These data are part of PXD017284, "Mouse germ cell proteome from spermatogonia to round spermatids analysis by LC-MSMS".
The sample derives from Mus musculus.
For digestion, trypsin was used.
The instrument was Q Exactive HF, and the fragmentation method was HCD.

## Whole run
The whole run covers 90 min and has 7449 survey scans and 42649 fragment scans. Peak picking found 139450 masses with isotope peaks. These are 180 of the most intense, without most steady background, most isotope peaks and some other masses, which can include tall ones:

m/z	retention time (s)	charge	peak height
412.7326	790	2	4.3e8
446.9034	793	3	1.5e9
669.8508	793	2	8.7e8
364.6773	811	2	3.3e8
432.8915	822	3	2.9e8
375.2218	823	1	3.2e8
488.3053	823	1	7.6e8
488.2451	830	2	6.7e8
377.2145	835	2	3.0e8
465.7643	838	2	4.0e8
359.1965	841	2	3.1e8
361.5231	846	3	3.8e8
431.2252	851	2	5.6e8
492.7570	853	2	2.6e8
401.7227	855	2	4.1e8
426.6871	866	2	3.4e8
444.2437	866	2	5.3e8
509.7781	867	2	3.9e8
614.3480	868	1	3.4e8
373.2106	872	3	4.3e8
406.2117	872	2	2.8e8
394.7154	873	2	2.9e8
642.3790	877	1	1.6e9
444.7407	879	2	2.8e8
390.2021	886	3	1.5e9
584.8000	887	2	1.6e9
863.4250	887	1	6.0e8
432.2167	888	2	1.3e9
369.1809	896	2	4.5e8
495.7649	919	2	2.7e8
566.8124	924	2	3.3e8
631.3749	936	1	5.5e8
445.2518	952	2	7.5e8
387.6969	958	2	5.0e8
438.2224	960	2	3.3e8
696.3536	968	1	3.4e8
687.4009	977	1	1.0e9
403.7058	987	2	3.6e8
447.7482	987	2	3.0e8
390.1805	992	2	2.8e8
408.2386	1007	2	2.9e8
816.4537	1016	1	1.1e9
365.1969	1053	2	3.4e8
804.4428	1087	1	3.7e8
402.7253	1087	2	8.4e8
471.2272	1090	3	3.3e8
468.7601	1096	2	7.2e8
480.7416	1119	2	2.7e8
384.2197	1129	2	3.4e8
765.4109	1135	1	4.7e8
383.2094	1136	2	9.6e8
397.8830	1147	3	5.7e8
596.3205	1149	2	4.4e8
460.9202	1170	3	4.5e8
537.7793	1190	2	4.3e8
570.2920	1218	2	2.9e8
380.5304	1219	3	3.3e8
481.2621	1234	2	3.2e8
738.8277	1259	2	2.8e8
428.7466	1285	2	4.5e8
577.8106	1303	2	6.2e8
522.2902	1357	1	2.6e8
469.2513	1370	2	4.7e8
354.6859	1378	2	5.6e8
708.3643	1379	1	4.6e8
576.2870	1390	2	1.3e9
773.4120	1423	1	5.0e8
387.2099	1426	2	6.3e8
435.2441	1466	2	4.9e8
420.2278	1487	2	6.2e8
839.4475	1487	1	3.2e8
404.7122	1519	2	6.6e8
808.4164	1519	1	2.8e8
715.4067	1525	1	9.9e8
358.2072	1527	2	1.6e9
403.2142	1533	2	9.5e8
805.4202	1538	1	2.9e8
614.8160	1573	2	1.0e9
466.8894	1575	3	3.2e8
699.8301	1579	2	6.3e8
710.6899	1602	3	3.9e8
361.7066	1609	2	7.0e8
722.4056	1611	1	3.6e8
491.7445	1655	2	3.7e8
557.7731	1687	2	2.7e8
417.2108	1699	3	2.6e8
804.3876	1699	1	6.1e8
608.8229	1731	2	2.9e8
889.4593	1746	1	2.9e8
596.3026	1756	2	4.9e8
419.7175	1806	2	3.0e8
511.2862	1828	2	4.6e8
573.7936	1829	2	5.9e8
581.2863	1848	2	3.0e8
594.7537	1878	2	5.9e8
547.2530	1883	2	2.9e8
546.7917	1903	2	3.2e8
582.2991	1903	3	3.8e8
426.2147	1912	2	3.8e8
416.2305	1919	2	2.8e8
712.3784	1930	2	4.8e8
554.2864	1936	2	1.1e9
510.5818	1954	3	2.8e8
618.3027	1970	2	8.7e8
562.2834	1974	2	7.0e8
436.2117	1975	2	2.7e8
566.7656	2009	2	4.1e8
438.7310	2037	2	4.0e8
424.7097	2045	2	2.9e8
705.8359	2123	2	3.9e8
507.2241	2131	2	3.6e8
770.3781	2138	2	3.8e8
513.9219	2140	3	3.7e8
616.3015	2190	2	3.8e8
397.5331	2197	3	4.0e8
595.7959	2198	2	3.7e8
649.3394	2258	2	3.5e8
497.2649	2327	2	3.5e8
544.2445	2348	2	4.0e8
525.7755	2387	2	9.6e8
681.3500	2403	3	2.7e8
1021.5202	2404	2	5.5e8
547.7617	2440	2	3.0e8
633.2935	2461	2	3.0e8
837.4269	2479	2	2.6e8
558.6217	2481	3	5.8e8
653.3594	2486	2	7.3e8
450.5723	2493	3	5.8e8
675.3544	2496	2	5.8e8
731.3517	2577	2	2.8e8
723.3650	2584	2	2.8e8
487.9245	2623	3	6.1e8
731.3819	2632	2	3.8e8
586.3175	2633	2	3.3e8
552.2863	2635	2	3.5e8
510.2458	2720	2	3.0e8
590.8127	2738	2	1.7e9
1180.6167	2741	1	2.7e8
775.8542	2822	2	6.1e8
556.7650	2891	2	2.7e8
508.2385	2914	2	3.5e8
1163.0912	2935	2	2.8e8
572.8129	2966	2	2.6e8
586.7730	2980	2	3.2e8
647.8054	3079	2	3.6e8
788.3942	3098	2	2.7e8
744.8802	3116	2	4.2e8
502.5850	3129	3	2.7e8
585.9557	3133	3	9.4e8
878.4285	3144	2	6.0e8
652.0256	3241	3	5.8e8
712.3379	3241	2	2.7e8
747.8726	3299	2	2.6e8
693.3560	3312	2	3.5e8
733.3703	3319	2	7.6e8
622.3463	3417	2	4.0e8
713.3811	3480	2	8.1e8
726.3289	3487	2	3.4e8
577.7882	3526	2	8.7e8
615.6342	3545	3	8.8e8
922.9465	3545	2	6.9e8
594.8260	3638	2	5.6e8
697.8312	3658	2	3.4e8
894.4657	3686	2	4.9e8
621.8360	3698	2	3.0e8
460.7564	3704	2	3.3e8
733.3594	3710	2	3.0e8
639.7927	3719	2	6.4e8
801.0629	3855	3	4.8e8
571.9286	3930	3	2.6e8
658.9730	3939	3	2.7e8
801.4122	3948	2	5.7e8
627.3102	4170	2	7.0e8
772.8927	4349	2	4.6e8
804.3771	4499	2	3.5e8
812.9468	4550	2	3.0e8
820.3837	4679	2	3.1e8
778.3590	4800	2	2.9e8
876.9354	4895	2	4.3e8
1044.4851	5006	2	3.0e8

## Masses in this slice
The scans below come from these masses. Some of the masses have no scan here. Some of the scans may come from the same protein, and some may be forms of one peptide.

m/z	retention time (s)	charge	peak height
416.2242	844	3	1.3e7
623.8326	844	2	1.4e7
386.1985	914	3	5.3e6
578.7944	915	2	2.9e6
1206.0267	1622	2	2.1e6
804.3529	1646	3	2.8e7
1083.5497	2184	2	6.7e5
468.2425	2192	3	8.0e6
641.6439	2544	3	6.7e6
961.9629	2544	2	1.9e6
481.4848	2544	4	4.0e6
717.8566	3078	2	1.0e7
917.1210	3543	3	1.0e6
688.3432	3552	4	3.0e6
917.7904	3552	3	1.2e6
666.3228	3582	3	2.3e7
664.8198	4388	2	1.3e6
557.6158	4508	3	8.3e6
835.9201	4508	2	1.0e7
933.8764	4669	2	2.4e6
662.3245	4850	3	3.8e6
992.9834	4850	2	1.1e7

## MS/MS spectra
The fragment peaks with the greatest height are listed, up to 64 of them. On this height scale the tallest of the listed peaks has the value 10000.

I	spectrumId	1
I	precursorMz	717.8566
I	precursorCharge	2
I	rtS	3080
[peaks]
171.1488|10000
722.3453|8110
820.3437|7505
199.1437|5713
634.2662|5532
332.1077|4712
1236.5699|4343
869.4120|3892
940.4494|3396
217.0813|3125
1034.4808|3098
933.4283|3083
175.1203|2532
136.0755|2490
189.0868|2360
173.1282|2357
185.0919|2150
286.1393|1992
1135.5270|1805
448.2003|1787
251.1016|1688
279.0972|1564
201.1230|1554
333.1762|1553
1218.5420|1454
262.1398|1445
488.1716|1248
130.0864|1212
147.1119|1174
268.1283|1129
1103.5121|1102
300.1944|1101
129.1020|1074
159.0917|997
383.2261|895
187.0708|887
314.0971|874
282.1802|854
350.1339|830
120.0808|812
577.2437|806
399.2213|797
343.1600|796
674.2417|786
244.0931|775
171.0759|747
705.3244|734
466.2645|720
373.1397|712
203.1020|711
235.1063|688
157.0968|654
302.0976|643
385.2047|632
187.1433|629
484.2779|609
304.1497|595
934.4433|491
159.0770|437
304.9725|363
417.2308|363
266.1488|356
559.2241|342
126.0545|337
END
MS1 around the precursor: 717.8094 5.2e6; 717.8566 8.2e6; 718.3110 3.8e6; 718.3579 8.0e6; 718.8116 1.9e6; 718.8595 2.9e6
Fragment annotation: 147.1119 = y1 | 262.1398 = y2 | 333.1762 = y3 | 448.2003 = y4 | 577.2437 = y5 | 634.2662 = y6 | 820.3437 = y7 | 933.4283 = y8 | 1034.4808 = y9 | 1135.5270 = y10 | 1236.5699 = y11 | 199.1437 = b2 | 300.1944 = b3 | 129.1020 = y1-H2O | 130.0864 = y1-NH3 | 282.1802 = b3-H2O | 383.2261 = b4-H2O | 484.2779 = b5-H2O | 171.1488 = a2 | 159.0770 = int(GE-CO) | 173.1282 = int(VT-CO) | 185.0919 = int(TT-H2O) | 187.0708 = int(GE) | 201.1230 = int(VT) | 203.1020 = int(TT) | 286.1393 = int(TTT-H2O) | 302.0976 = int(GED) | 304.1497 = int(TTT) | 417.2308 = int(TTTL) | 159.0917 = Imm-W
Suggested sequence: VVTTTLWGEDADK
Confidence: very strong, 99%
From: Replication protein A 70 kDa DNA-binding subunit (Rpa1, Q8VEE4)

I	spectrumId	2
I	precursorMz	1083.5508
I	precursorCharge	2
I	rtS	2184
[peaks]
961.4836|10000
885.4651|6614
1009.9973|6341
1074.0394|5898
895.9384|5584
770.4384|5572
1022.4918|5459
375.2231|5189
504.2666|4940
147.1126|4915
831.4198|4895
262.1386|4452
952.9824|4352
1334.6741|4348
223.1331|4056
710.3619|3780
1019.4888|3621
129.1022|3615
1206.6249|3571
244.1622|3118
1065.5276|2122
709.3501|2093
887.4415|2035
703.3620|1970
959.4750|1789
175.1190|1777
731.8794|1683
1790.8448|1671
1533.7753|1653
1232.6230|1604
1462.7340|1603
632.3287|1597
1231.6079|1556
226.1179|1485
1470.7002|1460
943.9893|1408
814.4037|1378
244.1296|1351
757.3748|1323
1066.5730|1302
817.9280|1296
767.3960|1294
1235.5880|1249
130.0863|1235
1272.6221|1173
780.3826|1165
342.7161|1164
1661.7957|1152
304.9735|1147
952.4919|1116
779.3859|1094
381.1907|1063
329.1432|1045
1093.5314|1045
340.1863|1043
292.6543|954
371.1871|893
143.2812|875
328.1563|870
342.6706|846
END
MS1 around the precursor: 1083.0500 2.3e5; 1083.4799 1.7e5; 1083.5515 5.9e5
Fragment annotation: 147.1126 = y1 | 262.1386 = y2 | 375.2231 = y3 | 504.2666 = y4 | 632.3287 = y5 | 703.3620 = y6 | 831.4198 = y7 | 959.4750 = y8 | 1272.6221 = y11 | 961.4836 = y16²⁺ | 244.1296 = b2 | 381.1907 = b3 | 780.3826 = b6 | 1022.4918 = b8 | 1093.5314 = b9 | 1206.6249 = b10 | 1334.6741 = b11 | 1462.7340 = b12 | 731.8794 = b12²⁺ | 1533.7753 = b13 | 767.3960 = b13²⁺ | 1790.8448 = b15 | 895.9384 = b15²⁺ | 952.4919 = b16²⁺ | 1009.9973 = b17²⁺ | 129.1022 = y1-H2O | 130.0863 = y1-NH3 | 814.4037 = y7-NH3 | 952.9824 = y16-NH3²⁺ | 226.1179 = b2-H2O | 887.4415 = b15-NH3²⁺ | 943.9893 = b16-NH3²⁺ | 1074.0394 = p-H2O²⁺ | 329.1432 = int(AQE)
Suggested sequence: KDHENRLEALQQAQEIDK as its M+1 isotope
Confidence: very strong, 99%
From: Ribosome quality control complex subunit NEMF (Nemf, Q8CCP0)

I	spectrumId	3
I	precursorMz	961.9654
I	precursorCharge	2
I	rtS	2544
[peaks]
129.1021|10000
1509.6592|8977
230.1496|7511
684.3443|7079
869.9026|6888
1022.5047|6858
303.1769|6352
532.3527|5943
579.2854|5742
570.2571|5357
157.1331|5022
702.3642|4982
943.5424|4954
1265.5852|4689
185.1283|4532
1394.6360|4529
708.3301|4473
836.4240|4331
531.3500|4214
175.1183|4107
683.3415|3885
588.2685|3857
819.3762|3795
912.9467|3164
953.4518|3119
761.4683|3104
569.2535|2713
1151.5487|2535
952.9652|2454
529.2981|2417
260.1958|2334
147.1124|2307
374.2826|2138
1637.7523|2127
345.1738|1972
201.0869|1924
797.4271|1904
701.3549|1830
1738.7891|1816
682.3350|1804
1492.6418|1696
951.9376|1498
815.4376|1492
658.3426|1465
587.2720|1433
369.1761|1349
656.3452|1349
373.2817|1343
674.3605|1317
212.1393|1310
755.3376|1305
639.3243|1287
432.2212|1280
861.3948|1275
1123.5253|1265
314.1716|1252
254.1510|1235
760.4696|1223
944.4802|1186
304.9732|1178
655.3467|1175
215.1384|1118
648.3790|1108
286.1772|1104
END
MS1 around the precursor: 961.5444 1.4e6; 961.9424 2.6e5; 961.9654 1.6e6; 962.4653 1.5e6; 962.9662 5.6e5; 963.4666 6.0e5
Fragment annotation: 175.1183 = y1 | 303.1769 = y2 | 432.2212 = y3 | 579.2854 = y4 | 708.3301 = y5 | 836.4240 = y6 | 1022.5047 = y7 | 1151.5487 = y8 | 1265.5852 = y9 | 1394.6360 = y10 | 1509.6592 = y11 | 755.3376 = y11²⁺ | 1637.7523 = y12 | 819.3762 = y12²⁺ | 1738.7891 = y13 | 869.9026 = y13²⁺ | 185.1283 = b2 | 286.1772 = b3 | 529.2981 = b5 | 658.3426 = b6 | 1492.6418 = y11-NH3 | 861.3948 = y13-NH3²⁺ | 157.1331 = a2 | 952.9652 = p-H2O²⁺ | 953.4518 = p-NH3²⁺ | 212.1393 = int(TK-H2O) | 215.1384 = int(IT) | 230.1496 = int(TK) | 345.1738 = int(TKD)
Suggested sequence: AITKDENEWKEFEQR
Confidence: very strong, 99%
From: Protein CDV3 (Cdv3, Q4VAA2)

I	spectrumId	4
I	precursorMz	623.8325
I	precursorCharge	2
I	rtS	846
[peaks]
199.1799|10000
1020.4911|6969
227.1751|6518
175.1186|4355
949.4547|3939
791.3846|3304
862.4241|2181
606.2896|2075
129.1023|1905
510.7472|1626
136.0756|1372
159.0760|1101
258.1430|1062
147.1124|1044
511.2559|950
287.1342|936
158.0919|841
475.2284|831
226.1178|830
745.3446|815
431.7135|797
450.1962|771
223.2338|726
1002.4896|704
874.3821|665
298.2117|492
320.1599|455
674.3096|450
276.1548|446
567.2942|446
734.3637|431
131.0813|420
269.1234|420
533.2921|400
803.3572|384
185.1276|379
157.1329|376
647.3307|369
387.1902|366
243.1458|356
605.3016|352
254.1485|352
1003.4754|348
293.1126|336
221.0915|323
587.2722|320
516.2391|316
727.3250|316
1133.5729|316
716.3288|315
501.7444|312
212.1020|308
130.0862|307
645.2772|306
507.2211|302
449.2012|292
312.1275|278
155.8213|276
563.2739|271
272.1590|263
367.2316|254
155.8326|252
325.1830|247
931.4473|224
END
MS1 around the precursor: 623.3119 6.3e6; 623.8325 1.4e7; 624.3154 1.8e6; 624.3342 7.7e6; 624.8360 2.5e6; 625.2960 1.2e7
Fragment annotation: 147.1124 = y1 | 276.1548 = y2 | 533.2921 = y4 | 647.3307 = y5 | 734.3637 = y6 | 791.3846 = y7 | 862.4241 = y8 | 431.7135 = y8²⁺ | 949.4547 = y9 | 475.2284 = y9²⁺ | 1020.4911 = y10 | 510.7472 = y10²⁺ | 1133.5729 = y11 | 567.2942 = y11²⁺ | 227.1751 = b2 | 298.2117 = b3 | 129.1023 = y1-H2O | 130.0862 = y1-NH3 | 258.1430 = y2-H2O | 387.1902 = y3-H2O | 931.4473 = y9-H2O | 1002.4896 = y10-H2O | 1003.4754 = y10-NH3 | 501.7444 = y10-H2O²⁺ | 367.2316 = b4-H2O | 199.1799 = a2 | 131.0813 = int(AS-CO) | 157.1329 = int(LA-CO) | 159.0760 = int(AS) | 185.1276 = int(LA) | 243.1458 = int(NK) | 254.1485 = int(LAS-H2O) | 272.1590 = int(LAS) | 287.1342 = int(ASAG)
Suggested sequence: LLASAGSNKEEK
Confidence: very strong, 99%
From: Ribosome quality control complex subunit NEMF (Nemf, Q8CCP0)

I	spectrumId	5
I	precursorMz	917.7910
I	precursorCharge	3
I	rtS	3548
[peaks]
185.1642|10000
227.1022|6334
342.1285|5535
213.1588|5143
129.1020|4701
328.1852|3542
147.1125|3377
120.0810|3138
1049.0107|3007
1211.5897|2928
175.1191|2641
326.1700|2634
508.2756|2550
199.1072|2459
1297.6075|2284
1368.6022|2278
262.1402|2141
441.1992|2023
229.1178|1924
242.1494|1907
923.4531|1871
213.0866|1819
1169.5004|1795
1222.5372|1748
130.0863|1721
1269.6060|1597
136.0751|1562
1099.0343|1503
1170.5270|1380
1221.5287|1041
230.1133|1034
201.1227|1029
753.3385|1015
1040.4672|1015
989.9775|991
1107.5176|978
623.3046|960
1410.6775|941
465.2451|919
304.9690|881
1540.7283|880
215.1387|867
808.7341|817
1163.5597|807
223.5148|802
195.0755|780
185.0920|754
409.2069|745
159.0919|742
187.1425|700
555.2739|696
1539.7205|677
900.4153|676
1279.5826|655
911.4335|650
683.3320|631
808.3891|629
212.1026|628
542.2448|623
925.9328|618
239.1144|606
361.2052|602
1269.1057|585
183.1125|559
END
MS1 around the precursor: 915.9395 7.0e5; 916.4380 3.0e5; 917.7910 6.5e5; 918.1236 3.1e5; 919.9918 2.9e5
Fragment annotation: 147.1125 = y1 | 262.1402 = y2 | 361.2052 = y3 | 508.2756 = y4 | 623.3046 = y5 | 911.4335 = y7 | 1040.4672 = y8 | 1169.5004 = y9 | 1297.6075 = y10 | 1410.6775 = y11 | 1539.7205 = y12 | 1049.0107 = y17²⁺ | 1211.5897 = y20²⁺ | 1269.1057 = y21²⁺ | 213.1588 = b2 | 328.1852 = b3 | 129.1020 = y1-H2O | 130.0863 = y1-NH3 | 1279.5826 = y10-H2O | 925.9328 = y15-NH3²⁺ | 989.9775 = y16-NH3²⁺ | 185.1642 = a2 | 183.1125 = int(VT-H2O) | 185.0920 = int(DP-CO) | 199.1072 = int(PE-CO) | 201.1227 = int(VT) | 212.1026 = int(TQ-H2O) | 213.0866 = int(DP) | 227.1022 = int(PE) | 229.1178 = int(LD) | 230.1133 = int(TQ) | 326.1700 = int(LDP) | 342.1285 = int(DPE) | 441.1992 = int(DPEV) | 555.2739 = int(PEVTQ) | 683.3320 = int(PEVTQQ) | 120.0810 = Imm-F | 1269.6060 = y21²⁺ M+1 | 1540.7283 = y12 M+1
Suggested sequence: VLDPEVTQQTVELKEEC[Carbamidomethyl]KDFVDK as its M+2 isotope
Confidence: very strong, 99%
From: Intraflagellar transport protein 20 homolog (Ift20, Q61025)

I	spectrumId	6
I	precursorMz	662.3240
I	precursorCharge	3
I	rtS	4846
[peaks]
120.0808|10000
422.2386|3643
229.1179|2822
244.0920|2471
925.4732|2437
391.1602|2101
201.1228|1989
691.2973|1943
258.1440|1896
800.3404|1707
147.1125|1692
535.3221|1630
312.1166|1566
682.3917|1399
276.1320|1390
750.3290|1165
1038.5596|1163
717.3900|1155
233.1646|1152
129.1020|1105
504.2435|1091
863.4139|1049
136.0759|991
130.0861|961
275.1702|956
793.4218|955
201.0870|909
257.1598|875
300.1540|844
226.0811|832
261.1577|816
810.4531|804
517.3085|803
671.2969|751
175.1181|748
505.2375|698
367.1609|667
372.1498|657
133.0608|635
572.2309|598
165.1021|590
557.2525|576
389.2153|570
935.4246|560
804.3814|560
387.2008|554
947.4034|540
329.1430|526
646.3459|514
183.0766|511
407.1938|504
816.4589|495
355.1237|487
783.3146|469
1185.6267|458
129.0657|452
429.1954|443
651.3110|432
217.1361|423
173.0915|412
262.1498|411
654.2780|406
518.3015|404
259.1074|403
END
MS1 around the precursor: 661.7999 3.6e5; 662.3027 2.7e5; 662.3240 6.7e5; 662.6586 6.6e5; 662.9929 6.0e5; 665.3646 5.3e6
Fragment annotation: 147.1125 = y1 | 275.1702 = y2 | 422.2386 = y3 | 535.3221 = y4 | 682.3917 = y5 | 810.4531 = y6 | 925.4732 = y7 | 1038.5596 = y8 | 1185.6267 = y9 | 229.1179 = b2 | 300.1540 = b3 | 429.1954 = b4 | 557.2525 = b5 | 671.2969 = b6 | 800.3404 = b7 | 947.4034 = b8 | 129.1020 = y1-H2O | 130.0861 = y1-NH3 | 257.1598 = y2-H2O | 258.1440 = y2-NH3 | 517.3085 = y4-H2O | 793.4218 = y6-NH3 | 783.3146 = b7-NH3 | 201.1228 = a2 | 173.0915 = int(EA-CO) | 183.0766 = int(EA-H2O) | 201.0870 = int(EA) | 226.0811 = int(NE-H2O) | 233.1646 = int(FI-CO) | 244.0920 = int(NE) | 261.1577 = int(FI) | 276.1320 = int(QF) | 372.1498 = int(EQN) | 389.2153 = int(QFI) | 391.1602 = int(NEF) | 504.2435 = int(NEFI) | 120.0808 = Imm-F
Suggested sequence: VEAEQNEFIDQFIFQK
Confidence: very strong, 99%
From: Intraflagellar transport protein 20 homolog (Ift20, Q61025)
Likely co-fragmented peptide: QAEMLDDLMEK/2 at m/z 661.80, with 329.1430 = b3 | 407.1938 = y3 | 750.3290 = y6 | 863.4139 = y7

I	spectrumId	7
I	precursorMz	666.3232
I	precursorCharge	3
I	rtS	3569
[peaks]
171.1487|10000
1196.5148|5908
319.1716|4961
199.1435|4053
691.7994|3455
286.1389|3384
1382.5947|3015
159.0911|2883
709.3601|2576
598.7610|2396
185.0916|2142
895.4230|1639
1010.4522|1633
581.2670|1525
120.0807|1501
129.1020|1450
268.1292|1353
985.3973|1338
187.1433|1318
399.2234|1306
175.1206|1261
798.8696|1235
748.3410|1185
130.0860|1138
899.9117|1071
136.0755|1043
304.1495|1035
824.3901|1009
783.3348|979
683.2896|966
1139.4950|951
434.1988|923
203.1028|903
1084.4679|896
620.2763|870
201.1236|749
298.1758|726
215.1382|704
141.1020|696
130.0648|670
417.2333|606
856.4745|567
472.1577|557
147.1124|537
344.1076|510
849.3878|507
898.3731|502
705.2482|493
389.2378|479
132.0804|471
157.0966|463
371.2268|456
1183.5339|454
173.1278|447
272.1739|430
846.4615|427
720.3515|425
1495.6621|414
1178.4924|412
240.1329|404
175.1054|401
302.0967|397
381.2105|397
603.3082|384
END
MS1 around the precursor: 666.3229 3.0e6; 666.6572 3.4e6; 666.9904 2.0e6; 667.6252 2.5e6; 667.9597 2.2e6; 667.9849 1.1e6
Compared with scan 1, this peptide measures about 562.25 Da heavier. The peaks in common include scan 1's b2. Moved by the same mass: that scan's y1 to 709.3601 (y6 here), y2 to 824.3901 (y7 here), y3 to 895.4230 (y8 here), y4 to 1010.4522 (y9 here), y5 to 1139.4950 (y10 here).
Fragment annotation: 175.1206 = y1 | 319.1716 = y3 | 434.1988 = y4 | 581.2670 = y5 | 709.3601 = y6 | 824.3901 = y7 | 895.4230 = y8 | 1010.4522 = y9 | 1139.4950 = y10 | 1196.5148 = y11 | 598.7610 = y11²⁺ | 1382.5947 = y12 | 691.7994 = y12²⁺ | 748.3410 = y13²⁺ | 798.8696 = y14²⁺ | 849.3878 = y15²⁺ | 899.9117 = y16²⁺ | 199.1435 = b2 | 683.2896 = y12-NH3²⁺ | 171.1487 = a2 | 173.1278 = int(VT-CO) | 175.1054 = int(TT-CO) | 185.0916 = int(TT-H2O) | 187.1433 = int(TL-CO) | 201.1236 = int(VT) | 203.1028 = int(TT) | 215.1382 = int(TL) | 286.1389 = int(TTT-H2O) | 302.0967 = int(GED) | 304.1495 = int(TTT) | 417.2333 = int(TTTL) | 120.0807 = Imm-F | 159.0911 = Imm-W
Suggested sequence: VVTTTLWGEDADKFDGSR
Confidence: very strong, 99%
From: Replication protein A 70 kDa DNA-binding subunit (Rpa1, Q8VEE4)

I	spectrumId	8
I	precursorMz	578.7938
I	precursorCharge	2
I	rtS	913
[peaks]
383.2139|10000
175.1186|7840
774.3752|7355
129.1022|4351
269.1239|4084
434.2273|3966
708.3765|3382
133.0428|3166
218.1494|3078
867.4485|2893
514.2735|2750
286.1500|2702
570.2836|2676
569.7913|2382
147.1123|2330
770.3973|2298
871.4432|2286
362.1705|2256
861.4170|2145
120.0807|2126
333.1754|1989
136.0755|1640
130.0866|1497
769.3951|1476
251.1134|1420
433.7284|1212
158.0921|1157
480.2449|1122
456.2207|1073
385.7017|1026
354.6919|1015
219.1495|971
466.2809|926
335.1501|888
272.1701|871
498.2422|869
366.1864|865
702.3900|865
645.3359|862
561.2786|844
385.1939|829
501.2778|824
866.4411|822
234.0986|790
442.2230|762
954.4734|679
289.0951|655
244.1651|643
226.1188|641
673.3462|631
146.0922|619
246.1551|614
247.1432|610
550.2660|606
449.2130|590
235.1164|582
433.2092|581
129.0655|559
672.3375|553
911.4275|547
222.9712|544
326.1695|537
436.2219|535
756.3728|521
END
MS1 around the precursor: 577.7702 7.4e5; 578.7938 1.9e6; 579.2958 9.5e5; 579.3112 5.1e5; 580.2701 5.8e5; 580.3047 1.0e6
Fragment annotation: 175.1186 = y1 | 246.1551 = y2 | 383.2139 = y3 | 498.2422 = y4 | 708.3765 = y6 | 354.6919 = y6²⁺ | 871.4432 = y7 | 436.2219 = y7²⁺ | 514.2735 = y8²⁺ | 286.1500 = b2 | 449.2130 = b3 | 774.3752 = b6 | 911.4275 = b7 | 456.2207 = b7²⁺ | 158.0921 = y1-NH3 | 366.1864 = y3-NH3 | 269.1239 = b2-NH3 | 569.7913 = p-H2O²⁺ | 570.2836 = p-NH3²⁺ | 326.1695 = int(PID) | 136.0755 = Imm-Y
Suggested sequence: ERYPIDHAR
Confidence: very strong, 99%
From: Ribosome quality control complex subunit NEMF (Nemf, Q8CCP0)

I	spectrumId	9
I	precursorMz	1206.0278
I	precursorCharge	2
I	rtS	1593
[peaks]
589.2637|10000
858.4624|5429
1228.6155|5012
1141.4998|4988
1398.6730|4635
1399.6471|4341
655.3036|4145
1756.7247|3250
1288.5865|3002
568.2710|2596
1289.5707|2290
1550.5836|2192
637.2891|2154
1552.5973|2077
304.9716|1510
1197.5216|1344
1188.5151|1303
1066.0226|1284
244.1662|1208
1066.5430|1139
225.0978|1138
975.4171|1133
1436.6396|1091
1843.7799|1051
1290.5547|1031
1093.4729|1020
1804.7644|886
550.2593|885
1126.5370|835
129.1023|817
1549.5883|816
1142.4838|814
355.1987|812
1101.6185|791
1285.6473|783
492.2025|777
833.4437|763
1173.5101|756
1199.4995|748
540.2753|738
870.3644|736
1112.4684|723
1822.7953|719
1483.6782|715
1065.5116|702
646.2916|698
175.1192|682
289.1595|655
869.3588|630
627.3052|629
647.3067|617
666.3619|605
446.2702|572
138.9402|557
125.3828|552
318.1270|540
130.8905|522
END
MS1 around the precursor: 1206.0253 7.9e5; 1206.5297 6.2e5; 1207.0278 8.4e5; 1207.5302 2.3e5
Fragment annotation: 492.2025 = y5 | 589.2637 = y6 | 646.2916 = y7 | 975.4171 = y11 | 1112.4684 = y12 | 1199.4995 = y13 | 1756.7247 = y19 | 1843.7799 = y20 | 318.1270 = b3 | 568.2710 = b5 | 655.3036 = b6 | 1141.4998 = b11 | 1436.6396 = b14 | 1822.7953 = b19 | 870.3644 = y10-H2O | 550.2593 = b5-H2O | 637.2891 = b6-H2O | 1804.7644 = b19-H2O | 540.2753 = a5 | 627.3052 = a6 | 1197.5216 = p-NH3²⁺ | 225.0978 = int(HS)
Suggested sequence: ETSLHSPSNTSASHSQGGGPPTSGM
Confidence: strong, 90%
From: Synaptophysin-like protein 1 (Sypl1, O09117)

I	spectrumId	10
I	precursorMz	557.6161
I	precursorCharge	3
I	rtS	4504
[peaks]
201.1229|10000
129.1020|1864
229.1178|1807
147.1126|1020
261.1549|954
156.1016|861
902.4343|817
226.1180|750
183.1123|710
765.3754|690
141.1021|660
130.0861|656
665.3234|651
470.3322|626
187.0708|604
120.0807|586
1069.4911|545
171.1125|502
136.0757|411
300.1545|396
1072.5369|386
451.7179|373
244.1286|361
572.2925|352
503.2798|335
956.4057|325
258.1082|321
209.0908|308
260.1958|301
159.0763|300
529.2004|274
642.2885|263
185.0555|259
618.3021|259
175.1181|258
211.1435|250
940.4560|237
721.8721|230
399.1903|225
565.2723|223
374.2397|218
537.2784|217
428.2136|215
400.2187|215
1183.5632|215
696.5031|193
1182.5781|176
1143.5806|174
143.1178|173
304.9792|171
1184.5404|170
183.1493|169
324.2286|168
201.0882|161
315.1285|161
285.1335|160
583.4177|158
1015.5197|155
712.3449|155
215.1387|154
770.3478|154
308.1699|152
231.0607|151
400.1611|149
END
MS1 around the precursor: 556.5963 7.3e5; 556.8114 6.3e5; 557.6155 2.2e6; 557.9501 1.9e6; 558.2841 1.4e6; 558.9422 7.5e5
Fragment annotation: 147.1126 = y1 | 261.1549 = y2 | 374.2397 = y3 | 503.2798 = y4 | 618.3021 = y5 | 765.3754 = y6 | 902.4343 = y7 | 451.7179 = y7²⁺ | 1015.5197 = y8 | 1072.5369 = y9 | 1143.5806 = y10 | 572.2925 = y10²⁺ | 665.3234 = y12²⁺ | 721.8721 = y13²⁺ | 229.1178 = b2 | 129.1020 = y1-H2O | 130.0861 = y1-NH3 | 244.1286 = y2-NH3 | 201.1229 = a2 | 143.1178 = int(LG-CO) | 159.0763 = int(GE-CO) | 171.1125 = int(LG) | 187.0708 = int(GE) | 201.0882 = int(EA) | 258.1082 = int(GEA) | 285.1335 = int(HF) | 300.1545 = int(LGE) | 308.1699 = int(GLH) | 315.1285 = int(GEAG) | 400.1611 = int(HFD) | 529.2004 = int(HFDE) | 120.0807 = Imm-F
Suggested sequence: DILGEAGLHFDELNK
Confidence: very strong, 99%
From: Intraflagellar transport protein 20 homolog (Ift20, Q61025)

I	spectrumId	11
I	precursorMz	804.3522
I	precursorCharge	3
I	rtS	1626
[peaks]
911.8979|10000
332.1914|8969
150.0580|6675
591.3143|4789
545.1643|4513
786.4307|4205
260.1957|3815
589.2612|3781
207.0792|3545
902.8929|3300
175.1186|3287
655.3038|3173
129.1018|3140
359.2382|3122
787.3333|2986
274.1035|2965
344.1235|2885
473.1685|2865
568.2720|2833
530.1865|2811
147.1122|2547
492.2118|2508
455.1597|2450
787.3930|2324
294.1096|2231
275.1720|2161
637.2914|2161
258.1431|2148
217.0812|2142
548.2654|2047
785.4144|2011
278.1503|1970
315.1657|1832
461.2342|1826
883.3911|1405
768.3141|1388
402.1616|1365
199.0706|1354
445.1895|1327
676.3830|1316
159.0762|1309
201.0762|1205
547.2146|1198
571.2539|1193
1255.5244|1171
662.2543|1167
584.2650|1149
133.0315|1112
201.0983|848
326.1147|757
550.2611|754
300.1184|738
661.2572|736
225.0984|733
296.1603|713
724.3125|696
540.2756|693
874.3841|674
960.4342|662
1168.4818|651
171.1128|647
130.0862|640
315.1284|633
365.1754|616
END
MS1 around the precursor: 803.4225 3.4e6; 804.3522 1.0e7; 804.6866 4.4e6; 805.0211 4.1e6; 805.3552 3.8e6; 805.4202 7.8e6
Same neutral mass as scan 9, in a different charge state. Shared peaks include scan 9's b5, b6, y5 and y6.
Fragment annotation: 150.0580 = y1 | 207.0792 = y2 | 294.1096 = y3 | 492.2118 = y5 | 589.2612 = y6 | 568.2720 = b5 | 655.3038 = b6 | 571.2539 = b11²⁺ | 883.3911 = b18²⁺ | 911.8979 = b19²⁺ | 960.4342 = b20²⁺ | 300.1184 = b3-H2O | 550.2611 = b5-H2O | 637.2914 = b6-H2O | 874.3841 = b18-H2O²⁺ | 902.8929 = b19-H2O²⁺ | 540.2756 = a5 | 278.1503 = int(PPT-H2O) | 296.1603 = int(PPT)
Suggested sequence: ETSLHSPSNTSASHSQGGGPPTSGM
Confidence: strong, 90%
From: Synaptophysin-like protein 1 (Sypl1, O09117)

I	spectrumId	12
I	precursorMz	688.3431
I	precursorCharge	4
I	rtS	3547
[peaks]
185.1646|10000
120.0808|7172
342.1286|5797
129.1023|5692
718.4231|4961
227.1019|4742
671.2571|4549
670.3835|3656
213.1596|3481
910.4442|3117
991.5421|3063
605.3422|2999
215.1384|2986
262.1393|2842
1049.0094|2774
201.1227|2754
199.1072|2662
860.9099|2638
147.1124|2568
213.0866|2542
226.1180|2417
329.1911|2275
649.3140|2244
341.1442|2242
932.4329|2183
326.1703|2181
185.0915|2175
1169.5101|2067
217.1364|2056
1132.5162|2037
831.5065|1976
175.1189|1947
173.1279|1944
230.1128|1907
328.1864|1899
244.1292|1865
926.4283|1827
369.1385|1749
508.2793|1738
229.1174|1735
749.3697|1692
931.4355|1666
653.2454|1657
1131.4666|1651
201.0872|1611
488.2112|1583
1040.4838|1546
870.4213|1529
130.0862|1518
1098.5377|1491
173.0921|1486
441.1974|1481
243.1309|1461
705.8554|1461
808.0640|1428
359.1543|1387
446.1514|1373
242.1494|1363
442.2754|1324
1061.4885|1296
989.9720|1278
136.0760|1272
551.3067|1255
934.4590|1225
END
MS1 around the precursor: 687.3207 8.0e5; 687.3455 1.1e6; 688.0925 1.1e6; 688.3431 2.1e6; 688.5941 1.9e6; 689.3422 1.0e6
Fragment annotation: 147.1124 = y1 | 262.1393 = y2 | 508.2793 = y4 | 1040.4838 = y8 | 1169.5101 = y9 | 649.3140 = y10²⁺ | 705.8554 = y11²⁺ | 870.4213 = y14²⁺ | 934.4590 = y15²⁺ | 1049.0094 = y17²⁺ | 1098.5377 = y18²⁺ | 808.0640 = y20³⁺ | 213.1596 = b2 | 328.1864 = b3 | 129.1023 = y1-H2O | 130.0862 = y1-NH3 | 244.1292 = y2-H2O | 989.9720 = y16-NH3²⁺ | 185.1646 = a2 | 326.1703 = int(LDP) | 342.1286 = int(DPE) | 441.1974 = int(DPEV) | 120.0808 = Imm-F
Suggested sequence: VLDPEVTQQTVELKEEC[Carbamidomethyl]KDFVDK as its M+1 isotope
Confidence: very strong, 99%
From: Intraflagellar transport protein 20 homolog (Ift20, Q61025)

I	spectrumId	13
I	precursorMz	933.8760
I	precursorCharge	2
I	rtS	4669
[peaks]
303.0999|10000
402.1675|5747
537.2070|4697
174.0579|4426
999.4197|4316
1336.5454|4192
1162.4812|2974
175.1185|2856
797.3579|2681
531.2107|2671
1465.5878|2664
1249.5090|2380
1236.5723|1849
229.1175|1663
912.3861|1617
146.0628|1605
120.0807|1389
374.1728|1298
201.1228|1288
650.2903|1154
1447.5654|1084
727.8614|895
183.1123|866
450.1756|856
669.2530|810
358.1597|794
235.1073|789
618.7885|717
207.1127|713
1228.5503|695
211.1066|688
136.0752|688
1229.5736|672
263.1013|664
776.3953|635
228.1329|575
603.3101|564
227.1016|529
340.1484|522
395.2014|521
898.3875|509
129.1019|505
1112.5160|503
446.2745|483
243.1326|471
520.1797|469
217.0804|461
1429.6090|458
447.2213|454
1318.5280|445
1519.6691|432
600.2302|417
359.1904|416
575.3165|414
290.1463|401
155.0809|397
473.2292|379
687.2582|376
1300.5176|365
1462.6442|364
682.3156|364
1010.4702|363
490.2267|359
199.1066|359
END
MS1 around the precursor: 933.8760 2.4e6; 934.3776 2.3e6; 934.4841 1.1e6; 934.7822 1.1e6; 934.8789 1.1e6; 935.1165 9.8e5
Fragment annotation: 175.1185 = y1 | 290.1463 = y2 | 450.1756 = y3 | 537.2070 = y4 | 650.2903 = y5 | 797.3579 = y6 | 912.3861 = y7 | 999.4197 = y8 | 1162.4812 = y9 | 1249.5090 = y10 | 1336.5454 = y11 | 1465.5878 = y12 | 174.0579 = b1 | 303.0999 = b2 | 402.1675 = b3 | 531.2107 = b4 | 520.1797 = y4-NH3 | 1318.5280 = y11-H2O | 1447.5654 = y12-H2O | 600.2302 = b5-H2O | 687.2582 = b6-H2O | 146.0628 = a1 | 374.1728 = a3 | 183.1123 = int(IS-H2O) | 201.1228 = int(IS) | 211.1066 = int(EV-H2O) | 217.0804 = int(ES) | 229.1175 = int(EV) | 235.1073 = int(DF-CO) | 263.1013 = int(DF) | 340.1484 = int(EVE-H2O) | 358.1597 = int(EVE) | 120.0807 = Imm-F | 136.0752 = Imm-Y
Suggested sequence: [Acetyl]-MEVESSYSDFISC[Carbamidomethyl]DR
Confidence: very strong, 99%
From: cAMP-dependent protein kinase inhibitor gamma (Pkig, O70139)

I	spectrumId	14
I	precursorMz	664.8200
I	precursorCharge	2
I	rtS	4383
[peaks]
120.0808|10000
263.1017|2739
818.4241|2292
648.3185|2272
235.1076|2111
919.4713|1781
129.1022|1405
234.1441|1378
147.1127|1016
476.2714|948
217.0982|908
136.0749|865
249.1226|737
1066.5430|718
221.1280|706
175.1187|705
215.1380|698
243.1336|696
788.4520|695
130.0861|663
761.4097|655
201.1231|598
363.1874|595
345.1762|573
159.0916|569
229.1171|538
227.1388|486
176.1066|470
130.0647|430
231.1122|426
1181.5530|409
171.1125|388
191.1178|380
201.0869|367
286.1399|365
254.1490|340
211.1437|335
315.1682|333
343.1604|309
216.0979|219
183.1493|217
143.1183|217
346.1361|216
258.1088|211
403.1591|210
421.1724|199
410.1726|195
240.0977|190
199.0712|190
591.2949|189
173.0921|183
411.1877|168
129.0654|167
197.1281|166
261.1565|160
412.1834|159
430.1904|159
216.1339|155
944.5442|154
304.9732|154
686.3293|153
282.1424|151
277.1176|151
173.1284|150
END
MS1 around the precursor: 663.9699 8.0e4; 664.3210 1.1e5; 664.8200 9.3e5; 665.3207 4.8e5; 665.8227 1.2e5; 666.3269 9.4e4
Fragment annotation: 147.1127 = y1 | 234.1441 = y2 | 363.1874 = y3 | 476.2714 = y4 | 591.2949 = y5 | 648.3185 = y6 | 761.4097 = y7 | 818.4241 = y8 | 919.4713 = y9 | 1066.5430 = y10 | 263.1017 = b2 | 410.1726 = b3 | 129.1022 = y1-H2O | 130.0861 = y1-NH3 | 216.1339 = y2-H2O | 345.1762 = y3-H2O | 235.1076 = a2 | 143.1183 = int(GI-CO) | 171.1125 = int(GI) | 201.1231 = int(DL-CO) | 215.1380 = int(LE-CO) | 221.1280 = int(FT-CO) | 229.1171 = int(DL) | 231.1122 = int(FT-H2O) | 243.1336 = int(LE) | 249.1226 = int(FT) | 286.1399 = int(IGD) | 343.1604 = int(GIGD) | 421.1724 = int(DFTG) | 120.0808 = Imm-F
Suggested sequence: FDFTGIGDLESK
Confidence: very strong, 99%
From: Replication protein A 70 kDa DNA-binding subunit (Rpa1, Q8VEE4)

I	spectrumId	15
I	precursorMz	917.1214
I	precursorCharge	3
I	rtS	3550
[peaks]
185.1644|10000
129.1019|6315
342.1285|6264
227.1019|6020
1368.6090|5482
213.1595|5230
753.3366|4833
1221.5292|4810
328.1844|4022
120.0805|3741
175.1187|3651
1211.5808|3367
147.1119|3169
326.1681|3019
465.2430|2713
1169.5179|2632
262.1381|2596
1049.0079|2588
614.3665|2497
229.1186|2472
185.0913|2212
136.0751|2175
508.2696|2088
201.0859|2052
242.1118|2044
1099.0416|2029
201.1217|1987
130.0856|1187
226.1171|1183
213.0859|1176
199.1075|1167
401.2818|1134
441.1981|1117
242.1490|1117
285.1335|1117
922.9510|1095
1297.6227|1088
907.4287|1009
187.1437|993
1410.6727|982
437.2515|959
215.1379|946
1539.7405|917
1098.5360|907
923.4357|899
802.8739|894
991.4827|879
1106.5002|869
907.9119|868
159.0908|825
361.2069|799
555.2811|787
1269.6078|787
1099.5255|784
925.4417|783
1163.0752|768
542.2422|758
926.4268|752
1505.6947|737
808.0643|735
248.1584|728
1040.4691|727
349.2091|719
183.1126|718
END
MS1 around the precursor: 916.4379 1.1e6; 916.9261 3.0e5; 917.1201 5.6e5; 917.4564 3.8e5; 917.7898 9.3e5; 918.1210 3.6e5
Fragment annotation: 147.1119 = y1 | 262.1381 = y2 | 361.2069 = y3 | 508.2696 = y4 | 1040.4691 = y8 | 1169.5179 = y9 | 1297.6227 = y10 | 1410.6727 = y11 | 1539.7405 = y12 | 1049.0079 = y17²⁺ | 1098.5360 = y18²⁺ | 1163.0752 = y19²⁺ | 1211.5808 = y20²⁺ | 808.0643 = y20³⁺ | 213.1595 = b2 | 328.1844 = b3 | 129.1019 = y1-H2O | 130.0856 = y1-NH3 | 925.4417 = y15-H2O²⁺ | 991.4827 = b17-NH3²⁺ | 185.1644 = a2 | 326.1681 = int(LDP) | 342.1285 = int(DPE) | 441.1981 = int(DPEV) | 120.0805 = Imm-F | 1099.0416 = y18²⁺ M+1
Suggested sequence: VLDPEVTQQTVELKEEC[Carbamidomethyl]KDFVDK
Confidence: very strong, 99%
From: Intraflagellar transport protein 20 homolog (Ift20, Q61025)

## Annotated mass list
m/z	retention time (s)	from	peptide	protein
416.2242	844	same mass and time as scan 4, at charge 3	LLASAGSNKEEK	Nemf
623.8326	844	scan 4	LLASAGSNKEEK	Nemf
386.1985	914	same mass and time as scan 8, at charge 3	ERYPIDHAR	Nemf
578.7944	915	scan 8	ERYPIDHAR	Nemf
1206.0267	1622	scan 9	ETSLHSPSNTSASHSQGGGPPTSGM	Sypl1
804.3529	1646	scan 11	ETSLHSPSNTSASHSQGGGPPTSGM	Sypl1
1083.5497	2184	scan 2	KDHENRLEALQQAQEIDK as its M+1 isotope	Nemf
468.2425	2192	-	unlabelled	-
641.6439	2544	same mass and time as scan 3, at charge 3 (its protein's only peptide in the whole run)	AITKDENEWKEFEQR	Cdv3 (rests on one peptide)
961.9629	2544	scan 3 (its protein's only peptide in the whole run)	AITKDENEWKEFEQR	Cdv3 (rests on one peptide)
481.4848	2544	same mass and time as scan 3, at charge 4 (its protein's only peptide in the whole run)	AITKDENEWKEFEQR	Cdv3 (rests on one peptide)
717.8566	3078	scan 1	VVTTTLWGEDADK	Rpa1
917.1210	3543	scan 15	VLDPEVTQQTVELKEEC[Carbamidomethyl]KDFVDK	Ift20
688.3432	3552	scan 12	VLDPEVTQQTVELKEEC[Carbamidomethyl]KDFVDK as its M+1 isotope	Ift20
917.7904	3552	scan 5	VLDPEVTQQTVELKEEC[Carbamidomethyl]KDFVDK as its M+2 isotope	Ift20
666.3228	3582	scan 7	VVTTTLWGEDADKFDGSR	Rpa1
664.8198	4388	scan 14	FDFTGIGDLESK	Rpa1
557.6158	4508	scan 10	DILGEAGLHFDELNK	Ift20
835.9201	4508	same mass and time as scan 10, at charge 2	DILGEAGLHFDELNK	Ift20
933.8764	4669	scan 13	[Acetyl]-MEVESSYSDFISC[Carbamidomethyl]DR	Pkig
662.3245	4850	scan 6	VEAEQNEFIDQFIFQK	Ift20
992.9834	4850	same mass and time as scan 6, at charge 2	VEAEQNEFIDQFIFQK	Ift20

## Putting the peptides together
- Scans 1, 7 and 14: 3 peptides of Replication protein A 70 kDa DNA-binding subunit (Rpa1, Q8VEE4). These scans cover residues 309-320 and 364-381 of its 623 residues.
- Scans 2, 4 and 8: 3 peptides of Ribosome quality control complex subunit NEMF (Nemf, Q8CCP0). These scans cover residues 151-159, 328-345 and 886-897 of its 1064 residues.
- Scans 5, 6, 10, 12 and 15: 3 peptides of Intraflagellar transport protein 20 homolog (Ift20, Q61025). These scans cover residues 4-18, 21-43 and 117-132 of its 132 residues.